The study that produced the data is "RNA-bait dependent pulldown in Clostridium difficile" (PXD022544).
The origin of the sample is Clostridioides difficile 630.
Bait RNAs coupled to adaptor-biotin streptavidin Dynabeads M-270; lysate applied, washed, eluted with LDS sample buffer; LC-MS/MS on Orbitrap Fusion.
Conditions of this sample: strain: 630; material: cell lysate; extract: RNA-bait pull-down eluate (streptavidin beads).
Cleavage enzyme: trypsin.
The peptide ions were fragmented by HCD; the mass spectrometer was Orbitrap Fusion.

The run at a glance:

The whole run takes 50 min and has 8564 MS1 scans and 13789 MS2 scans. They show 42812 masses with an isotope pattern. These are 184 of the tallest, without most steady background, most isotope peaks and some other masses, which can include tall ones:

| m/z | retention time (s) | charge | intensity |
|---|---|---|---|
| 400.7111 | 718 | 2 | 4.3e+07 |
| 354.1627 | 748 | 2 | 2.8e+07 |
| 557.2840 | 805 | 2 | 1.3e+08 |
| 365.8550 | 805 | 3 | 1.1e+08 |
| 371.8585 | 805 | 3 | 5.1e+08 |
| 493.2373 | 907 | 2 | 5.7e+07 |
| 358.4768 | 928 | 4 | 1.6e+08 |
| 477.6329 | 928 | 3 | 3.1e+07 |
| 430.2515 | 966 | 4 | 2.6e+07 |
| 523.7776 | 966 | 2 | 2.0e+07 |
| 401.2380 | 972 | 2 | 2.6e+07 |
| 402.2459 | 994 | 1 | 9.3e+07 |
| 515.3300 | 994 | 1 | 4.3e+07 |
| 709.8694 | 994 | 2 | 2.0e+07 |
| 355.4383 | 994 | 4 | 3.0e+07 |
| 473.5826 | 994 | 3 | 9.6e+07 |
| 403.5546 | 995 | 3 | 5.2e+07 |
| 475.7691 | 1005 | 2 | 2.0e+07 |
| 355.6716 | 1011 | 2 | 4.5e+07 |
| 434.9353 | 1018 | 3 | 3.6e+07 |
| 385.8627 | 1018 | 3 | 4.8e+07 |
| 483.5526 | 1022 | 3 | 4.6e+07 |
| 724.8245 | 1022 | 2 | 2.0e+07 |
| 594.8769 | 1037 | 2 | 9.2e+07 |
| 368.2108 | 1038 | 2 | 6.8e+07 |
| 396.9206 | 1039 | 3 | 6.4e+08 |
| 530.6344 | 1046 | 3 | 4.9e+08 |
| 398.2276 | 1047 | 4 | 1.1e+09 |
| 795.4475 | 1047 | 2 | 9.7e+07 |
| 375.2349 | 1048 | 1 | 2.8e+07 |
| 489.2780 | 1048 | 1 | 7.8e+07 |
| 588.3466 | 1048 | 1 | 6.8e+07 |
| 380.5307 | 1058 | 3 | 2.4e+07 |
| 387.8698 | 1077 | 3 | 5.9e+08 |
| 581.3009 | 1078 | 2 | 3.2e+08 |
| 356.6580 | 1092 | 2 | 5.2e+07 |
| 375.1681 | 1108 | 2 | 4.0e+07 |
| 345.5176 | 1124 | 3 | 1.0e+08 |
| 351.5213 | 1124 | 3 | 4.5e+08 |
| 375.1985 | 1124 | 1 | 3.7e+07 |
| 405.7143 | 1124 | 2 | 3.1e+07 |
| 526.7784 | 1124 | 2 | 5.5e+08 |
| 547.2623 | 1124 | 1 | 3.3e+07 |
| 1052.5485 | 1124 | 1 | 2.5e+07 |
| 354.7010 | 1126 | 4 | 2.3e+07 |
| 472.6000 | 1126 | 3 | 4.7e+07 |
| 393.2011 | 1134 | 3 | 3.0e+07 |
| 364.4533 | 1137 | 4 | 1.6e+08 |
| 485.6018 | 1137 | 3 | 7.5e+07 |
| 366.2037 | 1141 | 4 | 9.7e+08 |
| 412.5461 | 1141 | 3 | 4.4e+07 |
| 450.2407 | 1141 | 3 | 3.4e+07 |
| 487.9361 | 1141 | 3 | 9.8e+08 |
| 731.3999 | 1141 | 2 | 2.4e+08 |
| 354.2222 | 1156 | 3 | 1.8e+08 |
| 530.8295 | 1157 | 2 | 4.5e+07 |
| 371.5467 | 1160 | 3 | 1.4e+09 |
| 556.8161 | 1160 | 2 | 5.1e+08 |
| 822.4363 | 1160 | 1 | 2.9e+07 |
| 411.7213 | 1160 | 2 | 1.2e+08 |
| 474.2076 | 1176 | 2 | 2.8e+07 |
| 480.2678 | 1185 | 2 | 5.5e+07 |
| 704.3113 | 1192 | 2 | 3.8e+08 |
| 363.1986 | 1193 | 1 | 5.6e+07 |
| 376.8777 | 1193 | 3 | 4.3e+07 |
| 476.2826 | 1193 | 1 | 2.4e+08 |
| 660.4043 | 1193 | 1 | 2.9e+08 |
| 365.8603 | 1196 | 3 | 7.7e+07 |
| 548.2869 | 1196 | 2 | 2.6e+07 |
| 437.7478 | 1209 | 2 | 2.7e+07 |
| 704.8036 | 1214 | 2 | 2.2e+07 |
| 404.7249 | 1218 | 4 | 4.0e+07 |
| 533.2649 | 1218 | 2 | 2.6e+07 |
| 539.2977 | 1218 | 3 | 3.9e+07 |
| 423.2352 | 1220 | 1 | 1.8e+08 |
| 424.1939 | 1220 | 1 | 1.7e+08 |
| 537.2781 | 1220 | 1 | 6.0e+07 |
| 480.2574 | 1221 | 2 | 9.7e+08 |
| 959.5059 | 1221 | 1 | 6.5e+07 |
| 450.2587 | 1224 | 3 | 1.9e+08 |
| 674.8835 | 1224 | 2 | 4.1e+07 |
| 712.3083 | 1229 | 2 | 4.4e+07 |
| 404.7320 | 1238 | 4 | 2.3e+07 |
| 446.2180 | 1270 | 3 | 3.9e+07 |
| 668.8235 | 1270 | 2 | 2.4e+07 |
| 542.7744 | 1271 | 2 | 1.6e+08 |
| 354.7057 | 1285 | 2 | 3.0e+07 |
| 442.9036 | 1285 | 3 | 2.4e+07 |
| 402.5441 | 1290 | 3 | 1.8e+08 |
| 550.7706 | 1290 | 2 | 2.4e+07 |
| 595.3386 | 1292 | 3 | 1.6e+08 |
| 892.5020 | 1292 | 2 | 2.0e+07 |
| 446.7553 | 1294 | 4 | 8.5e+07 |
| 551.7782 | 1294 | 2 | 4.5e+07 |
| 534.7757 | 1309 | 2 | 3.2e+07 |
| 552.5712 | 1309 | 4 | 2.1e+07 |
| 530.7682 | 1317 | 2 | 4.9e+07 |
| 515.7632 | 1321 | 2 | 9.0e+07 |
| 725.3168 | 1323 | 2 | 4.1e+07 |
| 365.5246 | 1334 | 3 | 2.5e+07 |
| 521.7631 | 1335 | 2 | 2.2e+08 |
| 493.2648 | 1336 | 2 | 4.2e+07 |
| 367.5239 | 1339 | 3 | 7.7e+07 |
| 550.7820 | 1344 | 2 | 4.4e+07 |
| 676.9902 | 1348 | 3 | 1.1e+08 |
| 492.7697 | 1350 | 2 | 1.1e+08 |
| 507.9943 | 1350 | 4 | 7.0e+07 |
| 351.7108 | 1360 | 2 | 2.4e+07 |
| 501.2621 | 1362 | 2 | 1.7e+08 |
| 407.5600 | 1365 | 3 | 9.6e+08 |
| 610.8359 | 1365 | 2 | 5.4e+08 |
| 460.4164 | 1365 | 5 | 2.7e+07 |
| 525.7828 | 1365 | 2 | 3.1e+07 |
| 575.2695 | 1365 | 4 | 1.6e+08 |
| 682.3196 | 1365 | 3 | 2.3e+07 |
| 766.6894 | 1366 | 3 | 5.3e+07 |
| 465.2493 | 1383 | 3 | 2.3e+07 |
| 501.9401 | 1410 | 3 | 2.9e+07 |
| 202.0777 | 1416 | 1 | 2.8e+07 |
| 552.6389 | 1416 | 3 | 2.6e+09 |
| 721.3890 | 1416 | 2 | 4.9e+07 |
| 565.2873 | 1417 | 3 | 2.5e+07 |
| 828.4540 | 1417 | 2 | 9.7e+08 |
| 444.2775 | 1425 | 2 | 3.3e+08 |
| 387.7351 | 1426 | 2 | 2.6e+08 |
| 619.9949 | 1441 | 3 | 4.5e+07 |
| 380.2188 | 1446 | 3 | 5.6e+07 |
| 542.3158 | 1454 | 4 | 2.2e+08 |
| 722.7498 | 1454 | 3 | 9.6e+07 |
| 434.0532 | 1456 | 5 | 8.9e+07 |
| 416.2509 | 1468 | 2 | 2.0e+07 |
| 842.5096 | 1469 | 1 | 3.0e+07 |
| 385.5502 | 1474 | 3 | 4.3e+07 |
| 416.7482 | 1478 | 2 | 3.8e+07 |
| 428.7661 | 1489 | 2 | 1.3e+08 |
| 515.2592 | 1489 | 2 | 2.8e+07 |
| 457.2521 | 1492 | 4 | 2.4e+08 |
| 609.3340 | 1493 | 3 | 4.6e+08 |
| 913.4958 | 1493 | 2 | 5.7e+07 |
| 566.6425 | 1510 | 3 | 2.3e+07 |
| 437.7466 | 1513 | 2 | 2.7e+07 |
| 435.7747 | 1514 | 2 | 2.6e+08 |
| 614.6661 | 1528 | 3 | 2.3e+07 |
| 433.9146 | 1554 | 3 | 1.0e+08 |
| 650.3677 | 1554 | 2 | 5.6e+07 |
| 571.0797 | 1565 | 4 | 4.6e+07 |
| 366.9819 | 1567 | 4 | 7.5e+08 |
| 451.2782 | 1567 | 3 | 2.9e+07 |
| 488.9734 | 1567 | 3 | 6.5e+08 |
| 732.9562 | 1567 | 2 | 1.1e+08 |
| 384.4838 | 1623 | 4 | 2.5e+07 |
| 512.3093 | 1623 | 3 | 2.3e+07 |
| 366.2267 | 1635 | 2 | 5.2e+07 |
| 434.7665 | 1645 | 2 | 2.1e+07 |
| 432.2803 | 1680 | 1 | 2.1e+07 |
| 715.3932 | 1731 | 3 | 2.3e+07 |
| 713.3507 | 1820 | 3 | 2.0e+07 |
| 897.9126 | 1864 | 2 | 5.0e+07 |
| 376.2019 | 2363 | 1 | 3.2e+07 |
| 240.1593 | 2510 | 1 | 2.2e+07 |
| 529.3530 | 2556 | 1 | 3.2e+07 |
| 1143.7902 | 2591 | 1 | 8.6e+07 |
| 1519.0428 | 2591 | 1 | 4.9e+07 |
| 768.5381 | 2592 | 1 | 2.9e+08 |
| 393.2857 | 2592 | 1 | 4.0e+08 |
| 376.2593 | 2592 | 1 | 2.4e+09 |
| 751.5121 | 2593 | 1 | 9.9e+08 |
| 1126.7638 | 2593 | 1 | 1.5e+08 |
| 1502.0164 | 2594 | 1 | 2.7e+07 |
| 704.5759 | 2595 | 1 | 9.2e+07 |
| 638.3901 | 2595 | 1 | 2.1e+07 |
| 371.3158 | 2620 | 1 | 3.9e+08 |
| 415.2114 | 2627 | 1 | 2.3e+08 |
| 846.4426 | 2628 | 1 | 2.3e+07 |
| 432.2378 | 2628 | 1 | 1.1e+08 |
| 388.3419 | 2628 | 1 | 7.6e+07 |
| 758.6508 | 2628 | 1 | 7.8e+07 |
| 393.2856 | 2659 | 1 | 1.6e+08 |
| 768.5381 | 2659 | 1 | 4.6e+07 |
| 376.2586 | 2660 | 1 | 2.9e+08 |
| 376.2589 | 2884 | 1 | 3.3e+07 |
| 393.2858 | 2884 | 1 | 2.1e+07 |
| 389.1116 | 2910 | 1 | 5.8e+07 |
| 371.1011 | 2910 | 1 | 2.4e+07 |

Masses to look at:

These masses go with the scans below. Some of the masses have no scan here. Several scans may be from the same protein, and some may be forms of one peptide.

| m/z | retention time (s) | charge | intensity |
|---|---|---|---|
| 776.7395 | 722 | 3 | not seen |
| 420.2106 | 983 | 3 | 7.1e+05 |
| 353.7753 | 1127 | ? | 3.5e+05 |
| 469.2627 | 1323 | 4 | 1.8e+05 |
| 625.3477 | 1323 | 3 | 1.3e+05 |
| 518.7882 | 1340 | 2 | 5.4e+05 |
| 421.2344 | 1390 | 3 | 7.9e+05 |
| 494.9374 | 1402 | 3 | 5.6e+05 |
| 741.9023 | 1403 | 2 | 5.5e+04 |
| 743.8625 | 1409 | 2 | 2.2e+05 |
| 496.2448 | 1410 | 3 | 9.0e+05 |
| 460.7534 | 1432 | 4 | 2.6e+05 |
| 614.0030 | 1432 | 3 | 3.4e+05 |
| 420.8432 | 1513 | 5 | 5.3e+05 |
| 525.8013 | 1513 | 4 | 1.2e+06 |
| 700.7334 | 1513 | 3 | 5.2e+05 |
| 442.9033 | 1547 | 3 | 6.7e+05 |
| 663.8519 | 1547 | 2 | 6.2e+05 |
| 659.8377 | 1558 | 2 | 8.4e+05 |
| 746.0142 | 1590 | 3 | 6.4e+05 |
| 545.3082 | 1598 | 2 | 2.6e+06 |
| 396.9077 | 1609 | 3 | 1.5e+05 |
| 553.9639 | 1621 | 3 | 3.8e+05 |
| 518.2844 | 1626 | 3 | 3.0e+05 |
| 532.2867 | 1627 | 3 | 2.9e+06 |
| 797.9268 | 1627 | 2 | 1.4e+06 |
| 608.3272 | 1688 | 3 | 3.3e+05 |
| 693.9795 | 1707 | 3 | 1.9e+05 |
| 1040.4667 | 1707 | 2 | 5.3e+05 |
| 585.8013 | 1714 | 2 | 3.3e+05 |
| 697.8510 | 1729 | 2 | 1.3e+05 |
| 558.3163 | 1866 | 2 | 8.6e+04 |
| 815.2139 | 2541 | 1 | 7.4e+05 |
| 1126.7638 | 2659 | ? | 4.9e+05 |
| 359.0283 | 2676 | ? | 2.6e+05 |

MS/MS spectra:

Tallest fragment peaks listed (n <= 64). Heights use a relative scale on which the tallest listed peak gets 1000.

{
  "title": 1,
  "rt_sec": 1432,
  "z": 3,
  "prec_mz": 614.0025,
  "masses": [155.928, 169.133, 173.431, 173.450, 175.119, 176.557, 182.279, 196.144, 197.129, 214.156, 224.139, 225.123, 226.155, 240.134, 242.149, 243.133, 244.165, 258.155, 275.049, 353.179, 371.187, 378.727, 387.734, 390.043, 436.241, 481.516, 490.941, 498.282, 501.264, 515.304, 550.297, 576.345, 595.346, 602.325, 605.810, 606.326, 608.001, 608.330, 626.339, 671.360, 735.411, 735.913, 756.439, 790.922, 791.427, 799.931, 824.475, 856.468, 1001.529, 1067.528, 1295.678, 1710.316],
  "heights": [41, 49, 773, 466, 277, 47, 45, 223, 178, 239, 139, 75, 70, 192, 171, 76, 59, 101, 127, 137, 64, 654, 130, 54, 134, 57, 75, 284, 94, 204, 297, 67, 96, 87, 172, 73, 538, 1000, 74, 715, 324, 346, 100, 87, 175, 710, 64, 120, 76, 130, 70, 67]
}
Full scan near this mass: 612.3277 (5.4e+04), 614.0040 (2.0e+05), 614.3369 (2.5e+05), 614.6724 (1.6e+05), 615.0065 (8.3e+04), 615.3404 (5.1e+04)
Call: QLEKLEVEDIQPSRR (prob. 0.99)
Source protein: ABC-type transport system, ATP-binding protein (CD630_20680, Q188D7)
Assignments:
- y1, 175.119
- a2, 214.156
- b2-18, 224.139
- b2-17, 225.123
- b2, 242.149
- LE internal, 243.133
- y4^2+, 258.155
- b3-18, 353.179
- b3, 371.187
- y6^2+, 378.727
- y7^2+, 436.241
- y4-17, 498.282
- y4, 515.304
- y9^2+, 550.297
- b5-17, 595.346
- y10-18^2+, 605.810
- p-18^3+, 608.001
- p-17^3+, 608.330
- y5-17, 626.339
- y11^2+, 671.360
- y12^2+, 735.411
- y12^2+ M+1, 735.913
- y6, 756.439
- y13-18^2+, 790.922
- y13^2+, 799.931
- y14^2+, 856.468
- b9-17, 1067.528

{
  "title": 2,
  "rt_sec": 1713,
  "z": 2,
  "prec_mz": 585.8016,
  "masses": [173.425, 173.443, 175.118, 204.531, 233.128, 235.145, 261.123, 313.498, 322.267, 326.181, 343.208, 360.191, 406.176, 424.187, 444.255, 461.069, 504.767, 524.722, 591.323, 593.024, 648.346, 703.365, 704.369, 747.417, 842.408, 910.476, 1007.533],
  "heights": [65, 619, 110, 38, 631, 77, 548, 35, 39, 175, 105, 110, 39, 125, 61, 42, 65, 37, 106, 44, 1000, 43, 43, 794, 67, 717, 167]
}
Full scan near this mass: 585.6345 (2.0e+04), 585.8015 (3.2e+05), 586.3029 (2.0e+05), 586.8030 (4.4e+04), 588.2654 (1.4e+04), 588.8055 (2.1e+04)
Call: YPYVGFTPAR (prob. 0.99)
Source protein: ABC-type transport system, ATP-binding protein (CD630_20680, Q188D7)
Assignments:
- y1, 175.118
- a2, 233.128
- b2, 261.123
- y3-17, 326.181
- y3, 343.208
- PYV internal, 360.191
- b3-18, 406.176
- b3, 424.187
- y4, 444.255
- y5, 591.323
- y6, 648.346
- y7, 747.417
- y8, 910.476
- y9, 1007.533

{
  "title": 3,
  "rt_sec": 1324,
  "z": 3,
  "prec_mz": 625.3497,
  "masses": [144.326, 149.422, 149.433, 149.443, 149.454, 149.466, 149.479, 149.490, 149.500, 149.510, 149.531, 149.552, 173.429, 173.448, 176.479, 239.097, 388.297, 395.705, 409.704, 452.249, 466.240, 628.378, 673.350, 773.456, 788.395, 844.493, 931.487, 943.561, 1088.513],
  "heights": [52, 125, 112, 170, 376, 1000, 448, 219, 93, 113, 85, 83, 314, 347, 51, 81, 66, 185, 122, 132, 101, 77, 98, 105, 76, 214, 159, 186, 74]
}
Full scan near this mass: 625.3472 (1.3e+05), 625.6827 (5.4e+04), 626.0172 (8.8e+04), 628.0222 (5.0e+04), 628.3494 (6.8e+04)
Call: FGHKNYALVAQQELKK (prob. 0.90)
Source protein: ABC-type transport system, oligopeptide-family solute-binding protein (appA, Q183A6)
Assignments:
- y3, 388.297
- b7^2+, 409.704
- b4-18, 452.249
- b8^2+, 466.240
- y6, 773.456
- y7, 844.493
- b8, 931.487
- y8, 943.561

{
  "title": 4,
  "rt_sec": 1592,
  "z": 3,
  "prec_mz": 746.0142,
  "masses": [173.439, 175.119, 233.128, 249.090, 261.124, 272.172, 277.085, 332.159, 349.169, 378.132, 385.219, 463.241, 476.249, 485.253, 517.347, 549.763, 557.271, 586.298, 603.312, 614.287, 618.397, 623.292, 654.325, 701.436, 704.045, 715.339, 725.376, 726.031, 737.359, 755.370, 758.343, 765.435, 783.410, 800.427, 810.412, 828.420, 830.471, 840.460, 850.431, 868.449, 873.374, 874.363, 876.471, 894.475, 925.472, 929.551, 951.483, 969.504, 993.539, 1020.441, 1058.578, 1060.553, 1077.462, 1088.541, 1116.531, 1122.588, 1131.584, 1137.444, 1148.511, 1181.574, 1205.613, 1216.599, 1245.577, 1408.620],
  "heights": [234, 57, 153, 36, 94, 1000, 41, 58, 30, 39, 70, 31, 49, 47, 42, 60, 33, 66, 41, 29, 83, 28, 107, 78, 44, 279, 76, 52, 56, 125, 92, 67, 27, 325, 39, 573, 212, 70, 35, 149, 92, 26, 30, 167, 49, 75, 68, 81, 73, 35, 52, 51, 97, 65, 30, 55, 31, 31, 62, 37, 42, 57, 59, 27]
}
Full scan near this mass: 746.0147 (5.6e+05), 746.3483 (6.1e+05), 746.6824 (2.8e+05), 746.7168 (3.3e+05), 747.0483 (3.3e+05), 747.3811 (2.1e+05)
Call: RAAEETGLPYAGFDGDQADPR (prob. 0.99)
Source protein: (R)-2-hydroxyisocaproyl-CoA dehydratase alpha subunit (hadB, Q5U924)
Assignments:
- y1, 175.119
- PY-28 internal, 233.128
- PY internal, 261.124
- y2, 272.172
- PYA internal, 332.159
- b7-18^2+, 349.169
- b9^2+, 463.241
- b5, 557.271
- y5, 586.298
- b7, 715.339
- y7, 758.343
- a8, 800.427
- b8-18, 810.412
- b8, 828.420
- y8, 873.374
- b9, 925.472
- y9, 1020.441
- y10, 1077.462
- b10, 1088.541
- y11, 1148.511
- b12, 1216.599
- y13, 1408.620
Likely interfering peptide: EVRPGDTLTM(ox)EVEM(ox)TTLRK, 3+, precursor 746.71. Ions: b3 385.219, y4 517.347, y5 618.397, b6 654.325, b7 755.370, y6 765.435, b8 868.449, y7 894.475, b9 969.504, y8 993.539, b10 1116.531, y9 1122.588, b11 1245.577

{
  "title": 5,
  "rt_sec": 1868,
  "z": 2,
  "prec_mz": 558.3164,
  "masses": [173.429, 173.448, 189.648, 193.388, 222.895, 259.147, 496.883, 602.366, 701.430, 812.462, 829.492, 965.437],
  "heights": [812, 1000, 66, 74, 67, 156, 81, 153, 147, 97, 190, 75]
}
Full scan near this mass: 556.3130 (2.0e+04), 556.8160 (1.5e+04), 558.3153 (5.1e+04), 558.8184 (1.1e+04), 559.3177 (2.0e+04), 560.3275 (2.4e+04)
Call: (ac)-MLQVTGVGLR (prob. 0.90)
Source protein: ABC-type transport system, ATP-binding protein (CD630_20680, Q188D7)
Assignments:
- a2, 259.147
- y6, 602.366
- y7, 701.430
- y8-17, 812.462
- y8, 829.492

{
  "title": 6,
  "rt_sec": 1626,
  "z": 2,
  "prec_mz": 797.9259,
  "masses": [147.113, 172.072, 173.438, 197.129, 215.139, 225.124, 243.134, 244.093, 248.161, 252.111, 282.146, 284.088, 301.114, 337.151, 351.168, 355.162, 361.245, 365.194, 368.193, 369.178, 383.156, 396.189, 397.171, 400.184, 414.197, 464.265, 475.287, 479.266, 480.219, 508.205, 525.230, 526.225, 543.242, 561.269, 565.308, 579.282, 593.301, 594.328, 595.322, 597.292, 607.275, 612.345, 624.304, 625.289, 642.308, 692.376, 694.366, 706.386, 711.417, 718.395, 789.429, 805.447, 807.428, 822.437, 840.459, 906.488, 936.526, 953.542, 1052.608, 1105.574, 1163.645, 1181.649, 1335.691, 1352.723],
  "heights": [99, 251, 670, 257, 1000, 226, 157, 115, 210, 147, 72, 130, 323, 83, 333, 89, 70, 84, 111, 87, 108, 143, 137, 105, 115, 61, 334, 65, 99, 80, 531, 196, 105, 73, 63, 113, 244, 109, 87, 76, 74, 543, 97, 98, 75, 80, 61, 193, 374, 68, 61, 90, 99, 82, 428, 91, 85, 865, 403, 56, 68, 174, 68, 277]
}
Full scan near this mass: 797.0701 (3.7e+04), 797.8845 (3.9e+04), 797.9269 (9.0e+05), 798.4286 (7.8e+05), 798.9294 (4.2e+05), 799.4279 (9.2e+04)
Call: EIGNEVLEVHNLTK (prob. 0.99)
Source protein: ABC-type transport system, ATP-binding protein (CD630_20680, Q188D7)
Assignments:
- y1, 147.113
- GN internal, 172.072
- a2, 215.139
- b2-18, 225.124
- b2, 243.134
- NE internal, 244.093
- y2, 248.161
- HN internal, 252.111
- b3-18, 282.146
- GNE internal, 301.114
- y3, 361.245
- HNL internal, 365.194
- b4-18, 396.189
- b4-17, 397.171
- GNEV internal, 400.184
- b4, 414.197
- VHNL internal, 464.265
- y4, 475.287
- EVHN internal, 480.219
- b5-18, 525.230
- b5, 543.242
- y5-18, 594.328
- y5-17, 595.322
- y5, 612.345
- b6-18, 624.304
- b6-17, 625.289
- b6, 642.308
- y6, 711.417
- y7-18, 822.437
- y7, 840.459
- y8-17, 936.526
- y8, 953.542
- y9, 1052.608
- y10-18, 1163.645
- y10, 1181.649
- y12-17, 1335.691
- y12, 1352.723

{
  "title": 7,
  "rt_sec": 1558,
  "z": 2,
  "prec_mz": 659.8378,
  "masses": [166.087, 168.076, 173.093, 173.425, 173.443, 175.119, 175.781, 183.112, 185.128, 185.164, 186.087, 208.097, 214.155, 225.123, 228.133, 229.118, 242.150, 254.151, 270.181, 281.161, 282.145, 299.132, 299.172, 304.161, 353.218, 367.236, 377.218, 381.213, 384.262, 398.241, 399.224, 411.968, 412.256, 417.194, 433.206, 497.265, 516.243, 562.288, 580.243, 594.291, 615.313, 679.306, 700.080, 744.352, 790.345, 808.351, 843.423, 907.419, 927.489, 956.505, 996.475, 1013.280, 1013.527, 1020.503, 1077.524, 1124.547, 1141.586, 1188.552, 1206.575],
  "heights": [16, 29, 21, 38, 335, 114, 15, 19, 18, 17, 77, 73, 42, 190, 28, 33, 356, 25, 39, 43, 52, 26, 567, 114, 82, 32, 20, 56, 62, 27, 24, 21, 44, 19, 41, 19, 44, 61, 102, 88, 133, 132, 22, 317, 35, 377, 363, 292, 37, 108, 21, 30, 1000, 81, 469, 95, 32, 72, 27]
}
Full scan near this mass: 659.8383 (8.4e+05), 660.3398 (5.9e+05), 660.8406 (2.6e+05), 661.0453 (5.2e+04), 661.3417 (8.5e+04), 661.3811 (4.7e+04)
Call: IQGLVEVM(ox)EER (prob. 0.99)
Source protein: (R)-2-hydroxyisocaproyl-CoA dehydratase alpha subunit (hadB, Q5U924)
Assignments:
- y1, 175.119
- QG internal, 186.087
- a2, 214.155
- b2-17, 225.123
- VE internal, 229.118
- b2, 242.150
- GLV internal, 270.181
- b3-18, 281.161
- b3-17, 282.145
- b3, 299.172
- y2, 304.161
- a4, 384.262
- QGLV internal, 398.241
- GLVE internal, 399.224
- b4, 412.256
- y3, 433.206
- y4-64, 516.243
- y4, 580.243
- y10-18^2+, 594.291
- y5-64, 615.313
- y5, 679.306
- y6-64, 744.352
- y6-18, 790.345
- y6, 808.351
- y7-64, 843.423
- y7, 907.419
- y8-64, 956.505
- y9-64, 1013.527
- y8, 1020.503
- y9, 1077.524
- y10-64, 1141.586
- y10-17, 1188.552

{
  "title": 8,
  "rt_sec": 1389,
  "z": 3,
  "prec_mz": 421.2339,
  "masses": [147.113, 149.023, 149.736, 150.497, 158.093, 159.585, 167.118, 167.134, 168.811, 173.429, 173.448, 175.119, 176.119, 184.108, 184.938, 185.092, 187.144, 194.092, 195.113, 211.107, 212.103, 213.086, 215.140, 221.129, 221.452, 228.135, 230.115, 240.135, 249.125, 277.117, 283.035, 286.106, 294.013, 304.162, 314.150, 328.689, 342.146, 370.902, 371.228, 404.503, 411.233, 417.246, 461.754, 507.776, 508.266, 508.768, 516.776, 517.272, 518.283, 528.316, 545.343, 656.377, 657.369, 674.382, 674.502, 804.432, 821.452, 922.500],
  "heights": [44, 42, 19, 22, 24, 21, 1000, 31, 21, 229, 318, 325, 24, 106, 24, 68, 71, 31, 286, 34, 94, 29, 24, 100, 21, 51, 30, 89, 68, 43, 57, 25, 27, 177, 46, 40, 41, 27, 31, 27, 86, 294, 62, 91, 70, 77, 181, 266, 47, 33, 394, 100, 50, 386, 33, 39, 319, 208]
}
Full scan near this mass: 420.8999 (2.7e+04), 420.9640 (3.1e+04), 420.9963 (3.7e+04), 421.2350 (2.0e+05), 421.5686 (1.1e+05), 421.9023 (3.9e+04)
Call: none found

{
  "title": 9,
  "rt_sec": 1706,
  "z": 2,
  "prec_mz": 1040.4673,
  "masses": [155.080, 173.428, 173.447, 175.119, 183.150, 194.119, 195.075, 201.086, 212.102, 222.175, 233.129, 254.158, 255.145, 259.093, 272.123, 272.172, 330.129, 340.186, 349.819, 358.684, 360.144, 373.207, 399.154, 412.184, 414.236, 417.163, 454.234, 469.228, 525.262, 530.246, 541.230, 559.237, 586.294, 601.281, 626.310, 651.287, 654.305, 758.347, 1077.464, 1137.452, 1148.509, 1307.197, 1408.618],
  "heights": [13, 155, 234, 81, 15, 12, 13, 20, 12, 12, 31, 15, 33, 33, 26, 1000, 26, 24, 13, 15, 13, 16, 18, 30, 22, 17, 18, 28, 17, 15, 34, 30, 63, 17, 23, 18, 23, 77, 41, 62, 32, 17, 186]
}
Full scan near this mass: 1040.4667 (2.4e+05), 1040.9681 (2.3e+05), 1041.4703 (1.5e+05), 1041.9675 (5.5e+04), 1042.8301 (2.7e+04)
Against scan 4, this peptide measures about 156.10 Da lighter. The peaks in common include scan 4's y1, y2, y5, y7, y10, y11 and y13. Shifted by that mass: that scan's b7 to 559.237 (b6 here).
Call: AAEETGLPYAGFDGDQADPR (prob. 0.90)
Source protein: (R)-2-hydroxyisocaproyl-CoA dehydratase alpha subunit (hadB, Q5U924)
Assignments:
- y1, 175.119
- AE internal, 201.086
- y2-17, 255.145
- EE internal, 259.093
- b3, 272.123
- y2, 272.172
- AEE internal, 330.129
- EET internal, 360.144
- QADP internal, 412.184
- EETG internal, 417.163
- b6-18, 541.230
- b6, 559.237
- y5, 586.294
- b7-18, 654.305
- y7, 758.347
- y10, 1077.464
- y11, 1148.509
- y13, 1408.618

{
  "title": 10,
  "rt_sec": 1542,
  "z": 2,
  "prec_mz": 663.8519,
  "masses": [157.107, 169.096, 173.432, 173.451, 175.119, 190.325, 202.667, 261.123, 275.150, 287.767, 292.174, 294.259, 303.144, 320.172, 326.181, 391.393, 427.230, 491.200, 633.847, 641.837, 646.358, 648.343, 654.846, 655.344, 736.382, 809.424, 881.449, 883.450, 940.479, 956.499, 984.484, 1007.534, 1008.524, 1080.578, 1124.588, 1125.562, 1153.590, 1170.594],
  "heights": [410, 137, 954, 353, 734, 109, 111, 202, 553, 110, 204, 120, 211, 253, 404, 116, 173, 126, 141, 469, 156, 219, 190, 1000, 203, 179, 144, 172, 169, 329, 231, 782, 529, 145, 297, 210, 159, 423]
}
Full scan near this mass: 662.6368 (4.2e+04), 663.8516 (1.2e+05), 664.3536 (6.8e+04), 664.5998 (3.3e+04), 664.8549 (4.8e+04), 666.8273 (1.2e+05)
Relative to scan 2, this peptide measures about 156.10 Da heavier. The peaks in common include scan 2's y1, y6 and y9.
Call: RYPYVGFTPAR (prob. 0.99)
Source protein: ABC-type transport system, ATP-binding protein (CD630_20680, Q188D7)
Assignments:
- y1-18, 157.107
- PA internal, 169.096
- y1, 175.119
- YP internal, 261.123
- a2, 292.174
- b2-17, 303.144
- b2, 320.172
- y3-17, 326.181
- y4-17, 427.230
- y6, 648.343
- p-18^2+, 654.846
- p-17^2+, 655.344
- b6, 736.382
- b7, 883.450
- a8, 956.499
- b8, 984.484
- y9, 1007.534
- y10, 1170.594

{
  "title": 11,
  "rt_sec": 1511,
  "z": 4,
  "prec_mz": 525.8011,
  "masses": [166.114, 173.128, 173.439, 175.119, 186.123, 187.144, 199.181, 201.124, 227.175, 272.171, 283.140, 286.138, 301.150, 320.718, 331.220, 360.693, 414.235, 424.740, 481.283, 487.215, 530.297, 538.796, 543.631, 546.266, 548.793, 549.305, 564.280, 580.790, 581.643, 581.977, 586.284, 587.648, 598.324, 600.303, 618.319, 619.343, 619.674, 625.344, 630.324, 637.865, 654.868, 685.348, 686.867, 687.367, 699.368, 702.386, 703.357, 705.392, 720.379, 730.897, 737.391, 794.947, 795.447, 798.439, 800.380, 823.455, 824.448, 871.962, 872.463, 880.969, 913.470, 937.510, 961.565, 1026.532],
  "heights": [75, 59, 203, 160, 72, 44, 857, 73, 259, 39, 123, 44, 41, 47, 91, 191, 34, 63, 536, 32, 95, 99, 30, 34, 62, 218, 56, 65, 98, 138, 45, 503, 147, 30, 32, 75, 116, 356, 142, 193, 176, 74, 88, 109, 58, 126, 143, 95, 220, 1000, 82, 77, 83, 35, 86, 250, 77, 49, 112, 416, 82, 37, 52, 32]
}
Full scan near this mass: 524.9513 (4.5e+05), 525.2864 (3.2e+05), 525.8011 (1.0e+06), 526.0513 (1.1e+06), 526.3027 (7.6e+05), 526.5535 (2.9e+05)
Call: IILNGKGEVVDIKPYERR isolated at M+1 (prob. 0.90)
Source protein: Ribonuclease R (rnr, Q185A2)
Assignments:
- y2^2+, 166.114
- y1, 175.119
- GK internal, 186.123
- a2, 199.181
- b2, 227.175
- GEV internal, 286.138
- y2, 331.220
- y5^2+, 360.693
- KGEV internal, 414.235
- y6^2+, 424.740
- y7^2+, 481.283
- y13^3+, 530.297
- y8^2+, 538.796
- PYER internal, 546.266
- y14^3+, 549.305
- y10^2+, 637.865
- y11^2+, 702.386
- y5-17, 703.357
- y5, 720.379
- y12^2+, 730.897
- y13^2+, 794.947
- y13^2+ M+1, 795.447
- y14^2+, 823.455
- y15-17^2+, 871.962
- y15-17^2+ M+1, 872.463
- y7, 961.565

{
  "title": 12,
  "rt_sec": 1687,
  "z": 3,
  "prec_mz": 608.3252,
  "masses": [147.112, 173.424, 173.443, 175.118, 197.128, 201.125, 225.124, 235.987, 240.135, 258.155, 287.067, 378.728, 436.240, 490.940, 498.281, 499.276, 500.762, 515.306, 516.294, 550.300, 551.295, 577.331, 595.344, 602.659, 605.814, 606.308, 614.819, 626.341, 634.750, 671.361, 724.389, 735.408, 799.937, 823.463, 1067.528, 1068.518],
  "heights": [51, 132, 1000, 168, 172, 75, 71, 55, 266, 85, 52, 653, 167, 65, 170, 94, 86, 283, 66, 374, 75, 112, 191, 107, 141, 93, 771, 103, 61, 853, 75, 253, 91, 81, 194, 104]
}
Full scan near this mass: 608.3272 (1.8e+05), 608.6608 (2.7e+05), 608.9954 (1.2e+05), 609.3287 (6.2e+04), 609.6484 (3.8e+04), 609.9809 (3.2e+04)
Relative to scan 1, this peptide measures about 17.03 Da lighter. Recurring here: that scan's y4, y4^2+, y6^2+, y7^2+, y9^2+, y11^2+, y12^2+ and y13^2+. Moved by the same mass: scan 1's b2 to 225.124.
Call: (pyro)-QLEKLEVEDIQPSRR (prob. 0.99)
Source protein: ABC-type transport system, ATP-binding protein (CD630_20680, Q188D7)
Assignments:
- y1, 175.118
- a2, 197.128
- b2, 225.124
- y4^2+, 258.155
- y6^2+, 378.728
- y7^2+, 436.240
- y4-17, 498.281
- y8^2+, 500.762
- y4, 515.306
- y9^2+, 550.300
- b5-18, 577.331
- b5, 595.344
- p-17^3+, 602.659
- y10-18^2+, 605.814
- y10-17^2+, 606.308
- y10^2+, 614.819
- y5-17, 626.341
- y11^2+, 671.361
- b6, 724.389
- y12^2+, 735.408
- y13^2+, 799.937
- b7, 823.463
- b9, 1067.528

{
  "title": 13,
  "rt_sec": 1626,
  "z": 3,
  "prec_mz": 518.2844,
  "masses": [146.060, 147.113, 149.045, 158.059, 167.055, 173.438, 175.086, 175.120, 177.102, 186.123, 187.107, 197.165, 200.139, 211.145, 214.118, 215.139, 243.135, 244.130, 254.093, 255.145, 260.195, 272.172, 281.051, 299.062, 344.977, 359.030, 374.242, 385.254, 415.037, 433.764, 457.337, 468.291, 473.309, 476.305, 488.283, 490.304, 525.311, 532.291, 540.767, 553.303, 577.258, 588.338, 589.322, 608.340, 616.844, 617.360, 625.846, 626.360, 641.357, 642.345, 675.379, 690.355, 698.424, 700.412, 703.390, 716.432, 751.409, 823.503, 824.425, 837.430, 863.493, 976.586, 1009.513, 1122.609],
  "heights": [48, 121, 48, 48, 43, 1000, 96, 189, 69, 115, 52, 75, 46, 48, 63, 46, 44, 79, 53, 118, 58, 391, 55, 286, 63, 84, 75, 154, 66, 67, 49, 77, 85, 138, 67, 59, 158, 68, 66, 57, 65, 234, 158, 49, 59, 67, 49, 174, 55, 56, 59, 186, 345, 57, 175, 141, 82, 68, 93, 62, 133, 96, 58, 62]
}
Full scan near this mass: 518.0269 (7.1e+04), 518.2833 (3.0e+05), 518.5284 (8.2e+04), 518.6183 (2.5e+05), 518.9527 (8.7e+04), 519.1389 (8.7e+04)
Call: FGDKELFKDVNLK (prob. 0.99)
Source protein: ABC-type transport system, ATP-binding protein (CD630_20680, Q188D7)
Assignments:
- y1, 147.113
- a2, 177.102
- y2, 260.195
- y3, 374.242
- y4, 473.309
- b9^2+, 540.767
- b5, 577.258
- y5, 588.338
- y10^2+, 617.360
- b6, 690.355
- y6-18, 698.424
- y12^2+, 703.390
- y6, 716.432
- b7, 837.430
- y7, 863.493
- y8, 976.586

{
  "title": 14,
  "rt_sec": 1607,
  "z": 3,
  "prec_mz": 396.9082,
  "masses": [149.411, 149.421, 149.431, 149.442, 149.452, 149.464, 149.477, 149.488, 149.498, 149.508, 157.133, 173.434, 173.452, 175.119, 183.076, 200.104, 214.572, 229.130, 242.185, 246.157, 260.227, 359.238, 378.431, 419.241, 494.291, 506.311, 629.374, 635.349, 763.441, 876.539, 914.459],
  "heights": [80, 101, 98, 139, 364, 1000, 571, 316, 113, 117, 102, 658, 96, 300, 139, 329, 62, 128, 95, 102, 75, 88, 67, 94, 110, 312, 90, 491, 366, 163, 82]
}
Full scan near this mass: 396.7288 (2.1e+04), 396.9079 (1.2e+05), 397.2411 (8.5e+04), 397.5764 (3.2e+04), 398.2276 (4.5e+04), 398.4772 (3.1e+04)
Call: IAQLKEFIAR (prob. 0.99)
Source protein: ABC-type transport system, ATP-binding protein (CD630_20680, Q188D7)
Assignments:
- a2, 157.133
- y1, 175.119
- y2-17, 229.130
- y2, 246.157
- y3, 359.238
- y8-17^2+, 494.291
- y4, 506.311
- y5, 635.349
- y6, 763.441
- y7, 876.539

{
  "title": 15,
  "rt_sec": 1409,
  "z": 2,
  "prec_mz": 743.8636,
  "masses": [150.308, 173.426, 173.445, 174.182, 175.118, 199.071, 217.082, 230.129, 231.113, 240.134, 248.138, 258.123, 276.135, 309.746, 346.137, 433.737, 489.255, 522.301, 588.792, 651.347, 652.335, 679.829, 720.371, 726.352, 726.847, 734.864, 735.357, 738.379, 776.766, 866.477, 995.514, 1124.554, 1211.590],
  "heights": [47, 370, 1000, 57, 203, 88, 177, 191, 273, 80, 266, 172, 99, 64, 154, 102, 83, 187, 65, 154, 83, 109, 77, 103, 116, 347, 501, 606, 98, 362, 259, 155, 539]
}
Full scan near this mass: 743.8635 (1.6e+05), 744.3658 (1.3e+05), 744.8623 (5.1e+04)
Call: QFSEEKSESFIR (prob. 0.99)
Source protein: ABC-type transport system, ATP-binding protein (CD630_20680, Q188D7)
Assignments:
- y1, 175.118
- SE-18 internal, 199.071
- SE internal, 217.082
- a2, 248.138
- b2-18, 258.123
- b2, 276.135
- b3-17, 346.137
- y7^2+, 433.737
- y8-18^2+, 489.255
- y4, 522.301
- y5, 651.347
- y11^2+, 679.829
- y6-18, 720.371
- p-18^2+, 734.864
- p-17^2+, 735.357
- y6, 738.379
- y7, 866.477
- y8, 995.514
- y9, 1124.554
- y10, 1211.590

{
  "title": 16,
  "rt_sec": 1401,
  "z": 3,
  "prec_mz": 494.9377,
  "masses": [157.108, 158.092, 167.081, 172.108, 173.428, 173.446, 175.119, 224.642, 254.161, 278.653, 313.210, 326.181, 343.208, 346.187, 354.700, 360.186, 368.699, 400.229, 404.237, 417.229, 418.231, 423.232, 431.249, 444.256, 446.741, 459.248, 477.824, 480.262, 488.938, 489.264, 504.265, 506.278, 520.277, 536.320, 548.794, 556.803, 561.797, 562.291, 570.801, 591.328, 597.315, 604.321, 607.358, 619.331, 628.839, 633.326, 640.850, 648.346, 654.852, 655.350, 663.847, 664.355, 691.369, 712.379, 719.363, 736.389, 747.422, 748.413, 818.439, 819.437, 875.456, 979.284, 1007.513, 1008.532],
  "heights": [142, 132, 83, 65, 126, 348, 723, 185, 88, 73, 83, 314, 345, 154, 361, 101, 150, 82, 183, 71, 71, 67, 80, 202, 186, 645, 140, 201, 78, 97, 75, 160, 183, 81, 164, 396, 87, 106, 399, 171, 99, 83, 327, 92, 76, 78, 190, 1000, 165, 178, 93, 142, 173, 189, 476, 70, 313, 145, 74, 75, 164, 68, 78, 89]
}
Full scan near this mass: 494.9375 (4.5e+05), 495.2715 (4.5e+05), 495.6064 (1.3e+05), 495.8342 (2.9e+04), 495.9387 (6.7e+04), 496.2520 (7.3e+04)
Relative to scan 10, this peptide measures about 156.10 Da heavier. Shared peaks include that scan's y1, y6 and y9.
Call: RRYPYVGFTPAR (prob. 0.99)
Source protein: ABC-type transport system, ATP-binding protein (CD630_20680, Q188D7)
Assignments:
- b2^2+, 157.108
- y1-17, 158.092
- y3^2+, 172.108
- y1, 175.119
- b4-17^2+, 278.653
- b2, 313.210
- y3-17, 326.181
- y3, 343.208
- b5-17^2+, 360.186
- b5^2+, 368.699
- b6^2+, 418.231
- y4, 444.256
- b7^2+, 446.741
- b3-17, 459.248
- p-18^3+, 488.938
- p-17^3+, 489.264
- y9^2+, 504.265
- b8^2+, 520.277
- b9-18^2+, 561.797
- b9-17^2+, 562.291
- b9^2+, 570.801
- y5, 591.328
- b10^2+, 619.331
- y6, 648.346
- b11^2+, 654.852
- y11-17^2+, 655.350
- y11^2+, 663.847
- b5-17, 719.363
- b5, 736.389
- y7, 747.422
- b6-17, 818.439
- b6-17 M+1, 819.437
- b7-17, 875.456
- y9, 1007.513

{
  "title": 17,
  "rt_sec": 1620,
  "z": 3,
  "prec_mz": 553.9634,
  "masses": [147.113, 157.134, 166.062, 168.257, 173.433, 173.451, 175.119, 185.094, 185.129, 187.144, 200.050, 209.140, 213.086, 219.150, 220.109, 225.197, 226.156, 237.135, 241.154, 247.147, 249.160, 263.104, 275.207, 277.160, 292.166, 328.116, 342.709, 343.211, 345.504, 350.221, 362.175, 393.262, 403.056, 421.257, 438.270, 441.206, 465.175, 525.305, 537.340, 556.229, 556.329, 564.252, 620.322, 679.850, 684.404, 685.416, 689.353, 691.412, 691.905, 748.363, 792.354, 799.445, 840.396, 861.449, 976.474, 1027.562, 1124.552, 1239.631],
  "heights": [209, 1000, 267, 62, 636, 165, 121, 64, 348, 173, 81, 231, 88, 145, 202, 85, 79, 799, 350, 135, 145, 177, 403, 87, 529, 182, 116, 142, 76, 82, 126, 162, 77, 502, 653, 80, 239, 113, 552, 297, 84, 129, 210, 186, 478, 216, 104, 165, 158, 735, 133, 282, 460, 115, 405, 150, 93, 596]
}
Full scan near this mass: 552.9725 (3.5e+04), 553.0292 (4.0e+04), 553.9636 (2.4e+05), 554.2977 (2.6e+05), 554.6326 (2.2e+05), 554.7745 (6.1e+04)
Call: AIVHPDDLDFVYKK (prob. 0.99)
Source protein: Diguanylate kinase signaling protein (CD630_14210, Q18BU3)
Assignments:
- y1, 147.113
- a2, 157.134
- PD-28 internal, 185.094
- b2, 185.129
- VH-28 internal, 209.140
- PD internal, 213.086
- FV-28 internal, 219.150
- VH internal, 237.135
- FV internal, 247.147
- DF internal, 263.104
- y2, 275.207
- YK internal, 292.166
- PDD internal, 328.116
- y5^2+, 342.709
- IVH internal, 350.221
- a4, 393.262
- b4, 421.257
- y3, 438.270
- HPDD internal, 465.175
- y4, 537.340
- PDDLD internal, 556.229
- y10^2+, 620.322
- y11-18^2+, 679.850
- y5, 684.404
- b7, 748.363
- y6, 799.445
- b8, 861.449
- b9, 976.474
- y8, 1027.562
- y9-18, 1124.552
- y10, 1239.631

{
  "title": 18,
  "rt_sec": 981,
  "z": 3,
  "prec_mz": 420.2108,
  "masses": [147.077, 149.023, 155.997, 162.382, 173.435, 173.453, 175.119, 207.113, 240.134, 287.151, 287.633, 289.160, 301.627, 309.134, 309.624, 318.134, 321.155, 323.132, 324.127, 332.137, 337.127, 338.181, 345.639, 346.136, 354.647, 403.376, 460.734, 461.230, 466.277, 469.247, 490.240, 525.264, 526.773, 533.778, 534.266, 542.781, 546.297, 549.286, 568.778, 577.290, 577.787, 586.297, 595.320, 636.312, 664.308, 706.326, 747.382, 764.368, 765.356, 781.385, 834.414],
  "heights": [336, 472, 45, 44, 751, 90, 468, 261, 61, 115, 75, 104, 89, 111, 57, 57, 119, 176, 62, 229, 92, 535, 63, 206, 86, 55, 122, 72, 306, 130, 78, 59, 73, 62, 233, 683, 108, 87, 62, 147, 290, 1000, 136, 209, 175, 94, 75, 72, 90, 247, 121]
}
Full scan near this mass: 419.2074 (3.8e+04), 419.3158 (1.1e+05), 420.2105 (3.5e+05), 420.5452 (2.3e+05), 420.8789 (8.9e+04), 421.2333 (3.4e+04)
Call: SSFRGEEKYR (prob. 0.99)
Source protein: (R)-2-hydroxyisocaproyl-CoA dehydratase alpha subunit (hadB, Q5U924)
Assignments:
- a2, 147.077
- y1, 175.119
- y4-18^2+, 289.160
- y2-17, 321.155
- y2, 338.181
- y7-17^2+, 460.734
- b8^2+, 461.230
- y3, 466.277
- y7^2+, 469.247
- FRGE internal, 490.240
- y8-18^2+, 533.778
- y8-17^2+, 534.266
- y8^2+, 542.781
- y9-18^2+, 577.290
- y9-17^2+, 577.787
- y9^2+, 586.297
- y4, 595.320
- a6, 636.312
- b6, 664.308
- y6, 781.385

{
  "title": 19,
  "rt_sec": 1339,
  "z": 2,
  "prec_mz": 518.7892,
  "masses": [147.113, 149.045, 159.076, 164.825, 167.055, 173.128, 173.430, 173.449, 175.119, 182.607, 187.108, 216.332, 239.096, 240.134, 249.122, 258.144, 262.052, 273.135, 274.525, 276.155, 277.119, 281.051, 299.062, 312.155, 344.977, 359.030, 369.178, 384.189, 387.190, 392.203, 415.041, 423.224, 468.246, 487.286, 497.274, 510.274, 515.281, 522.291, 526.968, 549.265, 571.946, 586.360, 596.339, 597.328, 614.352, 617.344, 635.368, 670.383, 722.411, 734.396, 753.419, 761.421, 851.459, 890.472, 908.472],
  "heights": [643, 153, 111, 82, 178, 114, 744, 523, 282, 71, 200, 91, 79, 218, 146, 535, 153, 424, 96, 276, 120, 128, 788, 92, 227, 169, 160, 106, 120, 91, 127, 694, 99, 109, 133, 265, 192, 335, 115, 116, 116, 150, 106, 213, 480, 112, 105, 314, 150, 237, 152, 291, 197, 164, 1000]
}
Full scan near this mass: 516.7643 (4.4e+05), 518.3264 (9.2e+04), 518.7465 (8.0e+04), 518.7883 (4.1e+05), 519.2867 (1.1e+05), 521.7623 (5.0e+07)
Call: KGESIVFEK (prob. 0.99)
Source protein: ABC-type transport system, oligopeptide-family solute-binding protein (appA, Q183A6)
Assignments:
- y1, 147.113
- FE-28 internal, 249.122
- b5^2+, 258.144
- y2, 276.155
- FE internal, 277.119
- b4-18, 384.189
- GESI internal, 387.190
- y3, 423.224
- a5, 487.286
- b5-18, 497.274
- p-17^2+, 510.274
- b5, 515.281
- y4, 522.291
- b6-18, 596.339
- b6-17, 597.328
- b6, 614.352
- y5, 635.368
- y6, 722.411
- b7, 761.421
- y7, 851.459
- b8, 890.472
- y8, 908.472

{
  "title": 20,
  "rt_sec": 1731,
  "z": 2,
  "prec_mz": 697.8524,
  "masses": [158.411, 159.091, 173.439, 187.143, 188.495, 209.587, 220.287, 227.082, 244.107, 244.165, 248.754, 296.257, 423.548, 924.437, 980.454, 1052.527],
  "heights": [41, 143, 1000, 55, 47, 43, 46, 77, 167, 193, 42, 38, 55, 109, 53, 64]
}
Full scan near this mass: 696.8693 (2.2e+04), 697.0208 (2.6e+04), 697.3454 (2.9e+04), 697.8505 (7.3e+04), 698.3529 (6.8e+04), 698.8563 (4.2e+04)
Call: WGVTTSQDYLPK (prob. 0.90)
Source protein: ABC-type transport system, ATP-binding protein (CD630_20680, Q188D7)
Assignments:
- imm(W), 159.091
- b2, 244.107
- y2, 244.165
- y9, 1052.527

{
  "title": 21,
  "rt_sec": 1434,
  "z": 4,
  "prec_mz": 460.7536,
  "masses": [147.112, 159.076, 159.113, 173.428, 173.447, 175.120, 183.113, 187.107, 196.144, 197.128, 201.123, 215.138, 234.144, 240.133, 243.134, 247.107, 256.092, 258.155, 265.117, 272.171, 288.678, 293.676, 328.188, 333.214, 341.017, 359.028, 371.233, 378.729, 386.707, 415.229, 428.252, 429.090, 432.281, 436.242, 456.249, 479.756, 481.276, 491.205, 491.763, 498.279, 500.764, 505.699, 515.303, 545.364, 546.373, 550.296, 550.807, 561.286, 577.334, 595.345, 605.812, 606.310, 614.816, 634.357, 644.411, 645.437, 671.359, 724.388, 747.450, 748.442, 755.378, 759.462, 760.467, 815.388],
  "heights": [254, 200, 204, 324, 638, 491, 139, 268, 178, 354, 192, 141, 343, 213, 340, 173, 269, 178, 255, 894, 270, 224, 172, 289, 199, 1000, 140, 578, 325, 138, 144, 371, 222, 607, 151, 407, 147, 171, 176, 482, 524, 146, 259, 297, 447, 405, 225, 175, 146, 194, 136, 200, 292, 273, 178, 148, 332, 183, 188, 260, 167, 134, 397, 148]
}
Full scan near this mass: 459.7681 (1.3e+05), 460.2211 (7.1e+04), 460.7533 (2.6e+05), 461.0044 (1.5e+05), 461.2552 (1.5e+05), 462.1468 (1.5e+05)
Same neutral mass as scan 1, at another charge and at about the same time. The peaks in common include that scan's y1, y4, y4^2+, y6^2+, y7^2+, y9^2+ and y11^2+.
Call: QLEKLEVEDIQPSRR (prob. 0.99)
Source protein: ABC-type transport system, ATP-binding protein (CD630_20680, Q188D7)
Assignments:
- y1, 175.120
- y4^2+, 258.155
- y6^2+, 378.729
- y7^2+, 436.242
- p-18^4+, 456.249
- b4-18, 481.276
- y8-18^2+, 491.763
- y4-17, 498.279
- y8^2+, 500.764
- y4, 515.303
- y9^2+, 550.296
- b5-17, 595.345
- y10-18^2+, 605.812
- y10-17^2+, 606.310
- y10^2+, 614.816
- y11^2+, 671.359
- b6-17, 724.388
Likely interfering peptide: GTDVLVVSK, 2+, precursor 459.27. Ions: y1 147.112, b2 159.076, y2 234.144, y3 333.214, y4 432.281, y5 545.364, y7 759.462

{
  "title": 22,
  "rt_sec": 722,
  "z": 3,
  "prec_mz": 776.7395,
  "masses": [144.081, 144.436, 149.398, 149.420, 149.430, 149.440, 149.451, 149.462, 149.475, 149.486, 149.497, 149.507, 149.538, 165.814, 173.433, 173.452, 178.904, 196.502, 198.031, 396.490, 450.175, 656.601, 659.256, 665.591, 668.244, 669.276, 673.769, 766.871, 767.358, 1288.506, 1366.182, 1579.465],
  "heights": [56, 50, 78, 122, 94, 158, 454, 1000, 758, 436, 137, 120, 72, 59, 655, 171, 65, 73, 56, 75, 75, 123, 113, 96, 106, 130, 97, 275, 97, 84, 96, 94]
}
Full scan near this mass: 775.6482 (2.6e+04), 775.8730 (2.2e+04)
Call: unassigned

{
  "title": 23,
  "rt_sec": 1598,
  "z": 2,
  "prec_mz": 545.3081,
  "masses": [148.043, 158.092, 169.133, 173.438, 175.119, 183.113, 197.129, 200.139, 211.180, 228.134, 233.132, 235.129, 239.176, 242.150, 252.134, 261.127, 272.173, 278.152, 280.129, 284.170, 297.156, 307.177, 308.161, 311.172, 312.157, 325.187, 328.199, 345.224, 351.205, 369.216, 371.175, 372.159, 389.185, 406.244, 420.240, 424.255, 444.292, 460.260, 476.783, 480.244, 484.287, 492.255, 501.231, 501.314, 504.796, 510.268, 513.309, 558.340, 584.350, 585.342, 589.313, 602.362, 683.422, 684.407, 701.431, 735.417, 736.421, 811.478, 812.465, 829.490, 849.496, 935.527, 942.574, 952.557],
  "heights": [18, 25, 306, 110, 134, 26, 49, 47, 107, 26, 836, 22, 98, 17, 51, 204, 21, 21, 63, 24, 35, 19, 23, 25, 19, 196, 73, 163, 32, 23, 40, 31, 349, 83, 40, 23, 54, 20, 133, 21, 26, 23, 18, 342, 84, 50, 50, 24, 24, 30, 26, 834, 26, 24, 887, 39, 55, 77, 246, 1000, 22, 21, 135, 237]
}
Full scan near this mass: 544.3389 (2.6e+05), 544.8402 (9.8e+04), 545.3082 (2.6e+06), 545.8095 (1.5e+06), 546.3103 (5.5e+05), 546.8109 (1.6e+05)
Relative to scan 5, the neutral mass is about 26.02 Da lighter. Recurring here: scan 5's y6, y7 and y8.
Call: M(ox)LQVTGVGLR (prob. 0.99)
Source protein: ABC-type transport system, ATP-binding protein (CD630_20680, Q188D7)
Assignments:
- y1-17, 158.092
- y1, 175.119
- b2-64, 197.129
- QV-28 internal, 200.139
- QV internal, 228.134
- a2, 233.132
- LQ internal, 242.150
- b2, 261.127
- b3-64, 325.187
- y3-17, 328.199
- y3, 345.224
- b3-18, 371.175
- b3-17, 372.159
- b3, 389.185
- y8-18^2+, 406.244
- b4-64, 424.255
- y4, 444.292
- y5-17, 484.287
- y5, 501.314
- p-64^2+, 513.309
- y6-18, 584.350
- y6, 602.362
- y7-18, 683.422
- y7-17, 684.407
- y7, 701.431
- y8-18, 811.478
- y8-17, 812.465
- y8, 829.490
- y9, 942.574

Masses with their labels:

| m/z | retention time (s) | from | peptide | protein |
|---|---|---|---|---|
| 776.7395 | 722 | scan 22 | unassigned | - |
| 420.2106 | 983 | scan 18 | SSFRGEEKYR | hadB |
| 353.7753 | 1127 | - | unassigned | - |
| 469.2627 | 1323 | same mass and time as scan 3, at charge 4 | FGHKNYALVAQQELKK | appA |
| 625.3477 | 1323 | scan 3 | FGHKNYALVAQQELKK | appA |
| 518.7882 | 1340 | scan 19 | KGESIVFEK | appA |
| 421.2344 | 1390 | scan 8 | unassigned | - |
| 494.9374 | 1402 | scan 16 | RRYPYVGFTPAR | ABC-type transport system, ATP-binding protein (Q188D7) |
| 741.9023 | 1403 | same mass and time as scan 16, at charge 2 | RRYPYVGFTPAR | ABC-type transport system, ATP-binding protein (Q188D7) |
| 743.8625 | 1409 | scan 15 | QFSEEKSESFIR | ABC-type transport system, ATP-binding protein (Q188D7) |
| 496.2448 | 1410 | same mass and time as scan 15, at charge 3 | QFSEEKSESFIR | ABC-type transport system, ATP-binding protein (Q188D7) |
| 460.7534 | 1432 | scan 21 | QLEKLEVEDIQPSRR | ABC-type transport system, ATP-binding protein (Q188D7) |
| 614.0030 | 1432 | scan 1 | QLEKLEVEDIQPSRR | ABC-type transport system, ATP-binding protein (Q188D7) |
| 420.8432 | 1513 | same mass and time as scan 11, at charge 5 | IILNGKGEVVDIKPYERR isolated at M+1 | rnr |
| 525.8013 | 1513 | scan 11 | IILNGKGEVVDIKPYERR isolated at M+1 | rnr |
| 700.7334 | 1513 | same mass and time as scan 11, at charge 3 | IILNGKGEVVDIKPYERR isolated at M+1 | rnr |
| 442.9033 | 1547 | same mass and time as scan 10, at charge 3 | RYPYVGFTPAR | ABC-type transport system, ATP-binding protein (Q188D7) |
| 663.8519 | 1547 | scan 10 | RYPYVGFTPAR | ABC-type transport system, ATP-binding protein (Q188D7) |
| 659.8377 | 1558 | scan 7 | IQGLVEVM(ox)EER | hadB |
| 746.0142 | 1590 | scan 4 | RAAEETGLPYAGFDGDQADPR | hadB |
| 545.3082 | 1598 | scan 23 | M(ox)LQVTGVGLR | ABC-type transport system, ATP-binding protein (Q188D7) |
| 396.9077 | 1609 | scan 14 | IAQLKEFIAR | ABC-type transport system, ATP-binding protein (Q188D7) |
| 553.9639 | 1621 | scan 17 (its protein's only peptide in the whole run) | AIVHPDDLDFVYKK | Diguanylate kinase signaling protein (Q18BU3) (rests on one peptide) |
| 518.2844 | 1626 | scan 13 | FGDKELFKDVNLK | ABC-type transport system, ATP-binding protein (Q188D7) |
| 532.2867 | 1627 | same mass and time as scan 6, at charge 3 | EIGNEVLEVHNLTK | ABC-type transport system, ATP-binding protein (Q188D7) |
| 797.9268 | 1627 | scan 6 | EIGNEVLEVHNLTK | ABC-type transport system, ATP-binding protein (Q188D7) |
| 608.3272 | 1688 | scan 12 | (pyro)-QLEKLEVEDIQPSRR | ABC-type transport system, ATP-binding protein (Q188D7) |
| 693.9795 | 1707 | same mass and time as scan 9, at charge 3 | AAEETGLPYAGFDGDQADPR | hadB |
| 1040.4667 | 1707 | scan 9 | AAEETGLPYAGFDGDQADPR | hadB |
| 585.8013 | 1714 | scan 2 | YPYVGFTPAR | ABC-type transport system, ATP-binding protein (Q188D7) |
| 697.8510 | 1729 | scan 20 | WGVTTSQDYLPK | ABC-type transport system, ATP-binding protein (Q188D7) |
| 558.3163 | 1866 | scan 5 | (ac)-MLQVTGVGLR | ABC-type transport system, ATP-binding protein (Q188D7) |
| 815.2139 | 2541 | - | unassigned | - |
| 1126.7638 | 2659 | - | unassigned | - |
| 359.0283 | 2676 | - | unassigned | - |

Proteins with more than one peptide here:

- Scans 1, 2, 5, 6, 10, 12, 13, 14, 15, 16, 20, 21 and 23: 10 peptides of ABC-type transport system, ATP-binding protein (CD630_20680, Q188D7). These scans cover residues 1-23, 263-272, 289-328, 378-389 and 408-419 of its 541 residues.
- Scans 3 and 19: 2 peptides of ABC-type transport system, oligopeptide-family solute-binding protein (appA, Q183A6). These scans cover residues 207-215 and 370-385 of its 519 residues.
- Scans 4, 7, 9 and 18: 4 peptides of (R)-2-hydroxyisocaproyl-CoA dehydratase alpha subunit (hadB, Q5U924). These scans cover residues 250-259, 359-379 and 390-400 of its 408 residues.